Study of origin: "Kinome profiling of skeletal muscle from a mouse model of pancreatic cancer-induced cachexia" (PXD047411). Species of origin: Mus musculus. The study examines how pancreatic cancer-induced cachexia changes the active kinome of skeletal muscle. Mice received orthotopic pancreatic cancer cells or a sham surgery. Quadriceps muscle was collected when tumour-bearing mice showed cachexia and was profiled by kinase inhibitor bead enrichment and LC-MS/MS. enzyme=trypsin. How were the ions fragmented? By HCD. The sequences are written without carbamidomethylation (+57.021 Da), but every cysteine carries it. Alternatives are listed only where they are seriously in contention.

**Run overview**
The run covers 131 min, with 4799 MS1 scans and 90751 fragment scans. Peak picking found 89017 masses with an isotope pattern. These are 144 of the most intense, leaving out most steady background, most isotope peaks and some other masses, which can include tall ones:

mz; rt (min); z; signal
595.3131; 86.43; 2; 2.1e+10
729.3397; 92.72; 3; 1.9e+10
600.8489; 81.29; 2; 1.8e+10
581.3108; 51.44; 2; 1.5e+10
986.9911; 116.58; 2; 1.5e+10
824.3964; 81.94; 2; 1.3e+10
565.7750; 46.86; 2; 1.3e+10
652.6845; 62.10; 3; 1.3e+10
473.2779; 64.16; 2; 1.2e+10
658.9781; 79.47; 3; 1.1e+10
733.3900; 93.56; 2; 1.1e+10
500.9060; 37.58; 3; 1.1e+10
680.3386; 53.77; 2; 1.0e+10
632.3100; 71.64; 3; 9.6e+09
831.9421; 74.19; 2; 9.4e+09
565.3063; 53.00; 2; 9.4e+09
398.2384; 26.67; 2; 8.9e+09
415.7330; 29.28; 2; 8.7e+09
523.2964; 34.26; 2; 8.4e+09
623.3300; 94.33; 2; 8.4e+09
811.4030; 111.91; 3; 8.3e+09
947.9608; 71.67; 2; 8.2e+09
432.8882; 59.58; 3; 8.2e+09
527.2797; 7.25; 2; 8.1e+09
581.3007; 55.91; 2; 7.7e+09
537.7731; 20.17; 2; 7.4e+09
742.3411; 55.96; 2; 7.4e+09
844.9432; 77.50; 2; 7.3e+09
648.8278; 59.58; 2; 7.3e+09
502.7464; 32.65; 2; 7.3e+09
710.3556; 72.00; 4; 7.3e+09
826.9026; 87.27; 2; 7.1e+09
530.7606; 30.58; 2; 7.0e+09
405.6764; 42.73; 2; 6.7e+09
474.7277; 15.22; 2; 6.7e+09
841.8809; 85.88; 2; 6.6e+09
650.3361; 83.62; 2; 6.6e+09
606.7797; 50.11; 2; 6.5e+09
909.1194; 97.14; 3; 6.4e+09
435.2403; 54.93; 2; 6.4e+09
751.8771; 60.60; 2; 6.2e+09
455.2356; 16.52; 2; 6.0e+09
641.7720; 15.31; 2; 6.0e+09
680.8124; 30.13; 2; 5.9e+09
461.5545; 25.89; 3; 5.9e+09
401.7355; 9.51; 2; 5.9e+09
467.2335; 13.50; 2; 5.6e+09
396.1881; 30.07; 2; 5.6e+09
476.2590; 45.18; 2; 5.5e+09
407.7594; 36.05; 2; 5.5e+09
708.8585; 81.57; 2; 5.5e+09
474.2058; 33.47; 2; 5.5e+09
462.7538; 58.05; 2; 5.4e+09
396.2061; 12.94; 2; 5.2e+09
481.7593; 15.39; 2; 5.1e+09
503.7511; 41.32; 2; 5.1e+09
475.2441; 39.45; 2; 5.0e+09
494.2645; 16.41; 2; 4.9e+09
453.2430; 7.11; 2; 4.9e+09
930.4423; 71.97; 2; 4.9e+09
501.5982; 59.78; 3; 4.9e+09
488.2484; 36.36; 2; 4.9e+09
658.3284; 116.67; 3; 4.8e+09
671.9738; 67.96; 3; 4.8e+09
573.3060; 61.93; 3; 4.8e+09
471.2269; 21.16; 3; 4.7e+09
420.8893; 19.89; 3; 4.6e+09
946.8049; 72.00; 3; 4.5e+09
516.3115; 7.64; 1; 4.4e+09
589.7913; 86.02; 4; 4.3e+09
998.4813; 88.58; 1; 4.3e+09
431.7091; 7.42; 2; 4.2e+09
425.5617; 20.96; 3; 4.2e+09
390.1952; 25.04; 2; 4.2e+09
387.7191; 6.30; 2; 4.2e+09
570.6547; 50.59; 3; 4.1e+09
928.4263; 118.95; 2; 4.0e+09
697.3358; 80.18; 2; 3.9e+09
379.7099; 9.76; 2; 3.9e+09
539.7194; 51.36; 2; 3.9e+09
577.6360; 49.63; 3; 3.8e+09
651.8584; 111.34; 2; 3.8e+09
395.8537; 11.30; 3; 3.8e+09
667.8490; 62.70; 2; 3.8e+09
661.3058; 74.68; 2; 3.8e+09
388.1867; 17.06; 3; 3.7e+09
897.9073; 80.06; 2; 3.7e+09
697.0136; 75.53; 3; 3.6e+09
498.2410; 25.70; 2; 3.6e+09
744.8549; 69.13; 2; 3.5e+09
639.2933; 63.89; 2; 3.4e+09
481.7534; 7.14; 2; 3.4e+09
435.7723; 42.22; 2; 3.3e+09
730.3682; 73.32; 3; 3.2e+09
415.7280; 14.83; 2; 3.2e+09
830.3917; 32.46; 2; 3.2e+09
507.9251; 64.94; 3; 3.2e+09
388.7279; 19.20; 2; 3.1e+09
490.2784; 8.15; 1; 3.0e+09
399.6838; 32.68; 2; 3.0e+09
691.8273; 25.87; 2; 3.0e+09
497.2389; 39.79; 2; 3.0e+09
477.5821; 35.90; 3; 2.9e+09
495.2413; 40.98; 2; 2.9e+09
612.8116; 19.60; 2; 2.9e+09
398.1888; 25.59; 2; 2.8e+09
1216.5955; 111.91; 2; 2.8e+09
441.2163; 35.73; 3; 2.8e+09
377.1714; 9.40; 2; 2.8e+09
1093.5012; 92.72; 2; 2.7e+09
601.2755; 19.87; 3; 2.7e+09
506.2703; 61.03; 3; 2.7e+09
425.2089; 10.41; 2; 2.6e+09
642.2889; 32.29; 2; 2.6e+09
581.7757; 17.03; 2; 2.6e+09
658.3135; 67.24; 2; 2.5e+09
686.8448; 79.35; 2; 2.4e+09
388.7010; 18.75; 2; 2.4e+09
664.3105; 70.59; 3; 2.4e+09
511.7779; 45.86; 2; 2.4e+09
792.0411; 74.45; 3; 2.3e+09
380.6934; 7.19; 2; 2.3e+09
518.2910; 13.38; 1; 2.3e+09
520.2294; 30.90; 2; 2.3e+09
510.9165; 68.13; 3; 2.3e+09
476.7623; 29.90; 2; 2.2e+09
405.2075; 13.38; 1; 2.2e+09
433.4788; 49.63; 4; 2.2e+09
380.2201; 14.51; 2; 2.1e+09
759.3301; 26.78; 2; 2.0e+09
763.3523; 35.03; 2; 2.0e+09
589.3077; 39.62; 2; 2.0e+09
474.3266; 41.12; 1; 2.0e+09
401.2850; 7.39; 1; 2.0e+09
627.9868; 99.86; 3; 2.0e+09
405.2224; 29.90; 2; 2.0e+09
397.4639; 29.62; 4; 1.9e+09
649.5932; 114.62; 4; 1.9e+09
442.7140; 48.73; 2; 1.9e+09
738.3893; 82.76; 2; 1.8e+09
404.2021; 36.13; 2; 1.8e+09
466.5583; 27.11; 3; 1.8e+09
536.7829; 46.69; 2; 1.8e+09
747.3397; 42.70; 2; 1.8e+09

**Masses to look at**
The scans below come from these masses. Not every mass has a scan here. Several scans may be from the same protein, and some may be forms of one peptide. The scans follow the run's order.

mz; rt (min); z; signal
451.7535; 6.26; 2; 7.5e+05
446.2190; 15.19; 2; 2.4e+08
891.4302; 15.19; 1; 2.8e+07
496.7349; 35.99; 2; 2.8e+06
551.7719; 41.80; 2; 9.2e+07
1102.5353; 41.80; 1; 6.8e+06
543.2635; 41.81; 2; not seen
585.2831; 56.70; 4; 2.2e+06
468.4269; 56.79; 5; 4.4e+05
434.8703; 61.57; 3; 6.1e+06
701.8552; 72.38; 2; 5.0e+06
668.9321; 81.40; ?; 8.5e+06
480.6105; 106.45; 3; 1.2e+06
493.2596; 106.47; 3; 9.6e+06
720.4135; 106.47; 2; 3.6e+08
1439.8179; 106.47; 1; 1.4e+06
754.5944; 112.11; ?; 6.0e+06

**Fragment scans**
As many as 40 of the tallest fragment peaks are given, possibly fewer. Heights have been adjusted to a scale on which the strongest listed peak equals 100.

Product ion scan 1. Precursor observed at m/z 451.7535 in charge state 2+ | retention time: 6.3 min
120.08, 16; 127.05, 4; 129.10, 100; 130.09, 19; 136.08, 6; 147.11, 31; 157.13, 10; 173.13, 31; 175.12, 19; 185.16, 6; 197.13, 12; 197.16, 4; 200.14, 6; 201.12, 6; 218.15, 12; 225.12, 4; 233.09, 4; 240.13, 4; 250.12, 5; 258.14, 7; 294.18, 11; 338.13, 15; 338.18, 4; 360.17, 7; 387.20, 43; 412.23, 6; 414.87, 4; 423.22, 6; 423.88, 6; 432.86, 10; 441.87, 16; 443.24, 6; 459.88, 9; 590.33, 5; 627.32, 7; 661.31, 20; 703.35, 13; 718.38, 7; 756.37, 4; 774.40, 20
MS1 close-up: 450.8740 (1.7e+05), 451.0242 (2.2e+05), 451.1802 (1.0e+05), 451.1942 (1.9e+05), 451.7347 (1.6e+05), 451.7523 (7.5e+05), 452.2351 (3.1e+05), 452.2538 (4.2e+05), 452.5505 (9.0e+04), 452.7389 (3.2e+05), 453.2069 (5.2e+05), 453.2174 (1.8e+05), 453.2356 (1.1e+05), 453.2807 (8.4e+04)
Best candidate: KLANEEAK (very likely, 90%)
Peak assignments: 147.11 [y(1)+] | 218.15 [y(2)+] | 661.31 [y(6)+] | 774.40 [y(7)+] | 129.10 [y(1)-H2O+] | 130.09 [y(1)-NH3+] | 200.14 [y(2)-H2O+] | 201.12 [y(2)-NH3+] | 443.24 [precursor-NH3++]

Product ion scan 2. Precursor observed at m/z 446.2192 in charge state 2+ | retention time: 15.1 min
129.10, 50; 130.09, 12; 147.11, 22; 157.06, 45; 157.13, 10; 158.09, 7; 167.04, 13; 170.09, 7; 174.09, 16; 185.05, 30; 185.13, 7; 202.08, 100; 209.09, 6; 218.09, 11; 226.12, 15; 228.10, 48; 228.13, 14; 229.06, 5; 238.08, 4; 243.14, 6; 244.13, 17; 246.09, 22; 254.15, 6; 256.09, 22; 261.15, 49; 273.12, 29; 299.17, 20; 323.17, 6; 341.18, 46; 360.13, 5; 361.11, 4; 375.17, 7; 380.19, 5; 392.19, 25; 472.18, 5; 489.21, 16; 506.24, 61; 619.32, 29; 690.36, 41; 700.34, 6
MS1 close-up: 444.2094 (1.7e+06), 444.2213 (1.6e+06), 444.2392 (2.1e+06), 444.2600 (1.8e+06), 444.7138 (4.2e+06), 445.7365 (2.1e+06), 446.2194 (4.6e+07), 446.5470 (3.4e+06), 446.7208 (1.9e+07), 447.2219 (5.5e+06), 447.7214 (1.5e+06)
Best candidate: SNALNMNK (near certain, 99%)
Peak assignments: 147.11 [y(1)+] | 261.15 [y(2)+] | 392.19 [y(3)+] | 506.24 [y(4)+] | 619.32 [y(5)+] | 690.36 [y(6)+] | 202.08 [b(2)+] | 273.12 [b(3)+] | 129.10 [y(1)-H2O+] | 130.09 [y(1)-NH3+] | 243.14 [y(2)-H2O+] | 244.13 [y(2)-NH3+] | 375.17 [y(3)-NH3+] | 489.21 [y(4)-NH3+] | 185.05 [b(2)-NH3+] | 256.09 [b(3)-NH3+] | 174.09 [a(2)+] | 157.13 [int. AL-CO] | 185.13 [int. AL] | 218.09 [int. NM-CO] | 228.13 [int. LN] | 246.09 [int. NM] | 299.17 [int. NAL] | 360.13 [int. NMN]

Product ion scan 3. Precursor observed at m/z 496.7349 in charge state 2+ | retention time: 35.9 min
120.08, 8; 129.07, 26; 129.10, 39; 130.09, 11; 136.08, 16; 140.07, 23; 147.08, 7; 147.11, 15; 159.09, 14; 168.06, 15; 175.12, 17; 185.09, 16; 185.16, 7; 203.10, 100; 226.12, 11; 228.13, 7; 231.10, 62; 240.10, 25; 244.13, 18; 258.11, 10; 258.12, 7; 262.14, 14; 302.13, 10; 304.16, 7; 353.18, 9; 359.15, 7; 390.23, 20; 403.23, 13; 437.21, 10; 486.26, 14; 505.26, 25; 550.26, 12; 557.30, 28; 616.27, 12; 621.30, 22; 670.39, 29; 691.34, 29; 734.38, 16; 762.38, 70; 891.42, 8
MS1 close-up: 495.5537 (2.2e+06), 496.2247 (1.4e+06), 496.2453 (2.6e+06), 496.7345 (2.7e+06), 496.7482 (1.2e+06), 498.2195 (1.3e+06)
Best candidate: TEAWDKDK (near certain, 99%)
Peak assignments: 147.11 [y(1)+] | 262.14 [y(2)+] | 390.23 [y(3)+] | 505.26 [y(4)+] | 691.34 [y(5)+] | 762.38 [y(6)+] | 891.42 [y(7)+] | 231.10 [b(2)+] | 302.13 [b(3)+] | 129.10 [y(1)-H2O+] | 130.09 [y(1)-NH3+] | 244.13 [y(2)-H2O+] | 437.21 [y(7)-H2O++] | 203.10 [a(2)+] | 258.12 [int. AW] | 359.15 [int. DKD] | 159.09 [imm W]

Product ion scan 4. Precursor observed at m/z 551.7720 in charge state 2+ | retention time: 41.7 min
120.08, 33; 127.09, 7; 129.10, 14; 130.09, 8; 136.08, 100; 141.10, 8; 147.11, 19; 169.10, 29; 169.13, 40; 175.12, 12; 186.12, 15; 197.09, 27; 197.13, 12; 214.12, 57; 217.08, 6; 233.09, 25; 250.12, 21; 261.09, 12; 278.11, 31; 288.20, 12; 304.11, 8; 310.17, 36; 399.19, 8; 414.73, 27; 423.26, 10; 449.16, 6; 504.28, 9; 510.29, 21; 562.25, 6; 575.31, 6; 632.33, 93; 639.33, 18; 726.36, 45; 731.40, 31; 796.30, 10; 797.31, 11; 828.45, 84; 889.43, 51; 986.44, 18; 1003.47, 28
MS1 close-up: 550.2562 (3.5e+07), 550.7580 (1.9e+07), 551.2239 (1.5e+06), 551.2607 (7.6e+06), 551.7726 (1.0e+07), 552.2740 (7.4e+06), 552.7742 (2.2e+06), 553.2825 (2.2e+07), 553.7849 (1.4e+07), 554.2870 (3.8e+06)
Best candidate: VNYSESLYK (near certain, 99%)
Peak assignments: 147.11 [y(1)+] | 310.17 [y(2)+] | 423.26 [y(3)+] | 510.29 [y(4)+] | 639.33 [y(5)+] | 726.36 [y(6)+] | 889.43 [y(7)+] | 1003.47 [y(8)+] | 214.12 [b(2)+] | 129.10 [y(1)-H2O+] | 130.09 [y(1)-NH3+] | 986.44 [y(8)-NH3+] | 197.09 [b(2)-NH3+] | 186.12 [a(2)+] | 217.08 [int. SE] | 250.12 [int. NY-CO] | 278.11 [int. NY] | 304.11 [int. SES] | 136.08 [imm Y]

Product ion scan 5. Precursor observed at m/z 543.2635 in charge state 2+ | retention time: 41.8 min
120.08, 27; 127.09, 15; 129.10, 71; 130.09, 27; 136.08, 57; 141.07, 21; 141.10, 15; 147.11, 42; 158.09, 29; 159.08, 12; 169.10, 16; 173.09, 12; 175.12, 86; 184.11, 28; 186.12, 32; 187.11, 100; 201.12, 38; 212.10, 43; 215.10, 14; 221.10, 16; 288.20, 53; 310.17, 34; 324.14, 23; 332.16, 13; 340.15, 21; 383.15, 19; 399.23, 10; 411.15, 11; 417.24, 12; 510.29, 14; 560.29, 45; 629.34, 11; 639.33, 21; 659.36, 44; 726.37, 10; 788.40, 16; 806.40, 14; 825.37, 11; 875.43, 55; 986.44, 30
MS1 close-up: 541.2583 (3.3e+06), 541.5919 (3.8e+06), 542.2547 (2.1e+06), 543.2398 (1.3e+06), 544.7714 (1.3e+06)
Best candidate: VN(-17.03)YSESLYK (toss-up, 40%)
Peak assignments: 147.11 [y(1)+] | 310.17 [y(2)+] | 510.29 [y(4)+] | 639.33 [y(5)+] | 726.37 [y(6)+] | 986.44 [y(8)+] | 129.10 [y(1)-H2O+] | 130.09 [y(1)-NH3+] | 169.10 [a(2)+] | 332.16 [a(3)+] | 136.08 [imm Y]

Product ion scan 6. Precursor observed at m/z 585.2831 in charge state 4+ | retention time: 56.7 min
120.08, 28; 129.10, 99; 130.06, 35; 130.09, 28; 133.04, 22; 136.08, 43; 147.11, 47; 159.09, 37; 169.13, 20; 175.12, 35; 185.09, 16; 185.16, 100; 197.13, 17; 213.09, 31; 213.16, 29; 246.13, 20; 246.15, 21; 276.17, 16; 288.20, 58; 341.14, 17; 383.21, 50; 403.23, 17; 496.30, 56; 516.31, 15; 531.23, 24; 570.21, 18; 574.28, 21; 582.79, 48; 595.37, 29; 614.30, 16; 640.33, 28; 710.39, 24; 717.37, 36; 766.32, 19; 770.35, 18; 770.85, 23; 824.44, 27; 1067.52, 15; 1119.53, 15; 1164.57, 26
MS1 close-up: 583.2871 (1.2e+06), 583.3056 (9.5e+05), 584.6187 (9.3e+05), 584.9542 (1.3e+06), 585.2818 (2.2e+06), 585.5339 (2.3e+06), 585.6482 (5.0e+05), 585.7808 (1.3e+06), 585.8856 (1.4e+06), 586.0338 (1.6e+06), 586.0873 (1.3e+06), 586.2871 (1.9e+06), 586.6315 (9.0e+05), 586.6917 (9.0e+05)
Best candidate: HPLHEWTCLPDQNDVIHAR (near certain, 99%)
Peak assignments: 175.12 [y(1)+] | 246.15 [y(2)+] | 383.21 [y(3)+] | 496.30 [y(4)+] | 595.37 [y(5)+] | 710.39 [y(6)+] | 824.44 [y(7)+] | 1067.52 [y(9)+] | 1164.57 [y(10)+] | 582.79 [y(10)++] | 614.30 [b(5)+] | 531.23 [b(8)++] | 574.28 [y(10)-NH3++] | 341.14 [int. PDQ] | 570.21 [int. PDQND] | 133.04 [imm C(cam)] | 159.09 [imm W]

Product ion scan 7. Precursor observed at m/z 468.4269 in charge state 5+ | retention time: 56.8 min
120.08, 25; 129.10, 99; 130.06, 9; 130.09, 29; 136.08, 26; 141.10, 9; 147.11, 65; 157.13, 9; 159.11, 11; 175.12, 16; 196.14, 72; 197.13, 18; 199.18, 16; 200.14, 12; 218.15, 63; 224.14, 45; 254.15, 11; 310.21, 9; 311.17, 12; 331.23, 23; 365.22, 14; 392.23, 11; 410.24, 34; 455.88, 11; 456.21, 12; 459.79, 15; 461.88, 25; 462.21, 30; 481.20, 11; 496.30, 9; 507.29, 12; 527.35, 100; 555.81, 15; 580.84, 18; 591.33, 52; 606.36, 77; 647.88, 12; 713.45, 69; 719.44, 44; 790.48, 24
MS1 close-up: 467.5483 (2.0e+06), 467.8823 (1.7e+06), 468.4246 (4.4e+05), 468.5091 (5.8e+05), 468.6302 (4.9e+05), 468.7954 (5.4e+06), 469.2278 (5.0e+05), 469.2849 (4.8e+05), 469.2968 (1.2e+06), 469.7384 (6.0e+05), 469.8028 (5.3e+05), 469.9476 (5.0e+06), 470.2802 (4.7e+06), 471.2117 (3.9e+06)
Best candidate: HPLHEWTCLPDQNDVIHAR (toss-up, 60%)
Peak assignments: 175.12 [y(1)+] | 496.30 [y(4)+]

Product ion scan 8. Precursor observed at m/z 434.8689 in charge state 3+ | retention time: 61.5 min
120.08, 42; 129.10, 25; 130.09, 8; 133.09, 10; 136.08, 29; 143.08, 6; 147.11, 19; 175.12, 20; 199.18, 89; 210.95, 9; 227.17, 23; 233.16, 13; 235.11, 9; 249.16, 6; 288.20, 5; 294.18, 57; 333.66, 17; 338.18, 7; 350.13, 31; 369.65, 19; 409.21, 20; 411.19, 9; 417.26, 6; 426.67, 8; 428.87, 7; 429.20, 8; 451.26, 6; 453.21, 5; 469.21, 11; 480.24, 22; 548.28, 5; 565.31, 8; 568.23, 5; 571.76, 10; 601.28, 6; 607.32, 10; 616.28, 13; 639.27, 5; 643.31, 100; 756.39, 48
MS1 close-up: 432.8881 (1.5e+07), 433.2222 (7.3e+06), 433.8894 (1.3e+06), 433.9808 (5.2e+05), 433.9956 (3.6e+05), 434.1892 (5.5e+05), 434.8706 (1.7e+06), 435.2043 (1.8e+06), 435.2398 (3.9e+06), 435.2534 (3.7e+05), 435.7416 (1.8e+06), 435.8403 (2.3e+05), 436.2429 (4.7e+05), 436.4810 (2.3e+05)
Best candidate: AAEILSDNIYR + a calcium ion in place of two protons (+37.947 Da) (site open) (likely, 75%)
Peak assignments: 175.12 [y(1)+] | 338.18 [y(2)+] | 451.26 [y(3)+] | 565.31 [y(4)+] | 616.28 [y(10)++] | 411.19 [y(10)+++] | 143.08 [b(2)+] | 548.28 [y(4)-NH3+] | 571.76 [y(9)-H2O++] | 428.87 [precursor-H2O+++] | 136.08 [imm Y] | 429.20 [precursor-H2O+++ M+1]

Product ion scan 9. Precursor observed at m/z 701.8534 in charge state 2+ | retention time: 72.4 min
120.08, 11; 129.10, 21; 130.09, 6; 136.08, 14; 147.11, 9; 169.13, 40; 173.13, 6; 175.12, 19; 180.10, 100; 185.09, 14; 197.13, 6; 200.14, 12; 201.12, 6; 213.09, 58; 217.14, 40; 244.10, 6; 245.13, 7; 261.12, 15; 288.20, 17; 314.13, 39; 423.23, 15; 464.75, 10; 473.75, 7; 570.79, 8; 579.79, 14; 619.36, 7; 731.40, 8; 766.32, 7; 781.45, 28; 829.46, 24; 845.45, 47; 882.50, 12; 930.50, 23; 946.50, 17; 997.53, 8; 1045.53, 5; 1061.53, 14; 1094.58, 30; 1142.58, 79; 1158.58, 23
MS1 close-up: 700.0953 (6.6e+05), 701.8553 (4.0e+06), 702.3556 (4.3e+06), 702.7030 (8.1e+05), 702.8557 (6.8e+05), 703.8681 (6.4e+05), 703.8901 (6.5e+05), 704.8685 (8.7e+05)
Best candidate: IMPDTPEIM(+15.99)LAR (near certain, 98%)
Peak assignments: 175.12 [y(1)+] | 619.36 [y(5)+] | 845.45 [y(7)+] | 423.23 [y(7)++] | 946.50 [y(8)+] | 473.75 [y(8)++] | 1061.53 [y(9)+] | 1158.58 [y(10)+] | 579.79 [y(10)++] | 245.13 [b(2)+] | 781.45 [y(7)-CH4SO+] | 882.50 [y(8)-CH4SO+] | 464.75 [y(8)-H2O++] | 997.53 [y(9)-CH4SO+] | 1094.58 [y(10)-CH4SO+] | 570.79 [y(10)-H2O++] | 217.14 [a(2)+] | 314.13 [int. PDT]

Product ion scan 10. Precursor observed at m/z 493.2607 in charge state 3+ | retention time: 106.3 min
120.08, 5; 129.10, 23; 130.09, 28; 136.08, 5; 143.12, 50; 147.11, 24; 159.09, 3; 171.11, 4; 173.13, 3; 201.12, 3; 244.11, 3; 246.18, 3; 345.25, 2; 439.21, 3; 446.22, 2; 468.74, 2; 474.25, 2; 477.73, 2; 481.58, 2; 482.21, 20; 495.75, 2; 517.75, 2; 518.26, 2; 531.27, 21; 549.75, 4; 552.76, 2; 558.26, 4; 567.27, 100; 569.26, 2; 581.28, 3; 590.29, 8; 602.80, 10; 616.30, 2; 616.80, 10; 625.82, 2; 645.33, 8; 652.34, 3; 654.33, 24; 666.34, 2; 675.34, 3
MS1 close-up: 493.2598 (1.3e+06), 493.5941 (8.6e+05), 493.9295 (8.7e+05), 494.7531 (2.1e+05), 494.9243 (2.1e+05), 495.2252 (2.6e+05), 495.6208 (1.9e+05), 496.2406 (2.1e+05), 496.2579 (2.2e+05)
Best candidate: GIGWVPIGSLDVVK with a calcium ion in place of two protons (+37.947 Da); the site is not settled (toss-up, 40%)
Peak assignments: 147.11 [y(1)+] | 246.18 [y(2)+] | 345.25 [y(3)+] | 173.13 [y(3)++] | 625.82 [y(11)++] | 654.33 [y(12)++] | 474.25 [y(13)+++] | 171.11 [b(2)+] | 129.10 [y(1)-H2O+] | 130.09 [y(1)-NH3+] | 645.33 [y(12)-H2O++] | 143.12 [a(2)+] | 159.09 [imm W]

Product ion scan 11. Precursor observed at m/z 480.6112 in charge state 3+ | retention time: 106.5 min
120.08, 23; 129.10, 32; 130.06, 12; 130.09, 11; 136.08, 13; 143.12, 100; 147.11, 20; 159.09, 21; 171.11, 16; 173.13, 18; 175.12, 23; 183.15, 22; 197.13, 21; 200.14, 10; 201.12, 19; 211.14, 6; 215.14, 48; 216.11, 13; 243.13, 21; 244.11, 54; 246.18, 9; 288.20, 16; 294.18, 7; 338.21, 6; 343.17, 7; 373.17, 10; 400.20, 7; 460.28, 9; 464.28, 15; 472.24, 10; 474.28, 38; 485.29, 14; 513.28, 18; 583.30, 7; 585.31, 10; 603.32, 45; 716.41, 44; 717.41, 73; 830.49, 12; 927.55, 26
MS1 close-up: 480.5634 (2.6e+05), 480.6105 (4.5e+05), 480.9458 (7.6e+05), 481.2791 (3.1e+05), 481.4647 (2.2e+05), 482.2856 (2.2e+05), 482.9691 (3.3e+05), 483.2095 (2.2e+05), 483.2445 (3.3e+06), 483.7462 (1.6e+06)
Best candidate: GIGWVPIGSLDVVK (near certain, 99%)
Peak assignments: 147.11 [y(1)+] | 246.18 [y(2)+] | 173.13 [y(3)++] | 460.28 [y(4)+] | 717.41 [y(7)+] | 830.49 [y(8)+] | 927.55 [y(9)+] | 464.28 [y(9)++] | 171.11 [b(2)+] | 513.28 [b(5)+] | 129.10 [y(1)-H2O+] | 130.09 [y(1)-NH3+] | 143.12 [a(2)+] | 200.14 [a(3)+] | 485.29 [a(5)+] | 183.15 [int. PI-CO] | 197.13 [int. VP] | 201.12 [int. SL] | 211.14 [int. PI] | 216.11 [int. GW-CO] | 244.11 [int. GW] | 343.17 [int. GWV] | 373.17 [int. GSLD] | 583.30 [int. PIGSLD] | 159.09 [imm W]

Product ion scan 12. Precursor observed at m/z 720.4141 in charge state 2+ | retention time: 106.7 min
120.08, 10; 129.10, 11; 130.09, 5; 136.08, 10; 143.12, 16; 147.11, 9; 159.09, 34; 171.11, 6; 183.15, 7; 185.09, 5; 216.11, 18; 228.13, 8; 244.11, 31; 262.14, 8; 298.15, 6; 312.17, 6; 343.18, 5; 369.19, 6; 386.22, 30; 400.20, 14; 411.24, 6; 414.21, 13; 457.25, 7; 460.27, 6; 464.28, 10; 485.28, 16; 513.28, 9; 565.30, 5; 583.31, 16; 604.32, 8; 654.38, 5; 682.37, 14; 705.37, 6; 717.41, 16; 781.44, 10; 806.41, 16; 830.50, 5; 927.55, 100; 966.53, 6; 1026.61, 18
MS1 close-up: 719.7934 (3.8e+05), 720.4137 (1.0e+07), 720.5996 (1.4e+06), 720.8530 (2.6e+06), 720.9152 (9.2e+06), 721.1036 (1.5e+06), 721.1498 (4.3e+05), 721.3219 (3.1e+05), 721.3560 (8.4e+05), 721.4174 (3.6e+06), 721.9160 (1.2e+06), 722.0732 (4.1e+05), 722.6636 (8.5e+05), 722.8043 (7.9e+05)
The same neutral mass as scan 11, at another charge and at about the same time. Recurring here: scan 11's b(2)+, b(5)+, y(1)+, y(4)+, y(7)+, y(8)+, y(9)+ and y(9)++.
Best candidate: GIGWVPIGSLDVVK (near certain, 99%)
Peak assignments: 147.11 [y(1)+] | 460.27 [y(4)+] | 717.41 [y(7)+] | 830.50 [y(8)+] | 927.55 [y(9)+] | 464.28 [y(9)++] | 1026.61 [y(10)+] | 171.11 [b(2)+] | 228.13 [b(3)+] | 414.21 [b(4)+] | 513.28 [b(5)+] | 129.10 [y(1)-H2O+] | 130.09 [y(1)-NH3+] | 143.12 [a(2)+] | 485.28 [a(5)+] | 216.11 [int. GW-CO] | 244.11 [int. GW] | 343.18 [int. GWV] | 583.31 [int. PIGSLD] | 159.09 [imm W]
Probably mixed in: DPYHETLNPDSHLIENVVTTFAPNR/4 at m/z 720.60, with 386.22 [y(3)+] | 457.25 [y(4)+] | 604.32 [y(5)+] | 705.37 [y(6)+] | 806.41 [y(7)+]

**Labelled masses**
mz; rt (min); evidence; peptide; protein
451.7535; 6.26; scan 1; KLANEEAK; Neb
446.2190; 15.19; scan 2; SNALNMNK; Neb
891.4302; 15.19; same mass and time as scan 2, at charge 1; SNALNMNK; Neb
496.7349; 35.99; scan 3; TEAWDKDK; Neb
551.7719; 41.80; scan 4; VNYSESLYK; Neb
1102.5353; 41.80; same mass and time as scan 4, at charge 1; VNYSESLYK; Neb
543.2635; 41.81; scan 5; VN(-17.03)YSESLYK (only a guess); Neb, if the peptide is right
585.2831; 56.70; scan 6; HPLHEWTCLPDQNDVIHAR; Neb
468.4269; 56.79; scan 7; HPLHEWTCLPDQNDVIHAR (uncertain); Neb, if the peptide is right
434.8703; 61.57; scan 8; AAEILSDNIYR + a calcium ion in place of two protons (+37.947 Da) (site open) (uncertain); Neb, if the peptide is right
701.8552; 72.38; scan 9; IMPDTPEIM(+15.99)LAR; Neb
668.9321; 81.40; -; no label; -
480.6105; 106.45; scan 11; GIGWVPIGSLDVVK; Neb
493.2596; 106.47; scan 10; GIGWVPIGSLDVVK plus a calcium ion in place of two protons (+37.947 Da), site not determined (only a guess); Neb, if the peptide is right
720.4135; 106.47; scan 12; GIGWVPIGSLDVVK; Neb
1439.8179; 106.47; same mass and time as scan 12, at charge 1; GIGWVPIGSLDVVK; Neb
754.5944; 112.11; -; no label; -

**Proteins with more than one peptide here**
- Scans 1, 2, 3, 4, 6, 9, 11 and 12: 7 peptides of Nebulin (Neb, A0A571BF58). These scans cover residues 2962-2969, 2974-2985, 2989-3004, 3107-3125, 3145-3158 and 3194-3201 of its 7523 residues. Scans 5, 7, 8 and 10 may belong here too.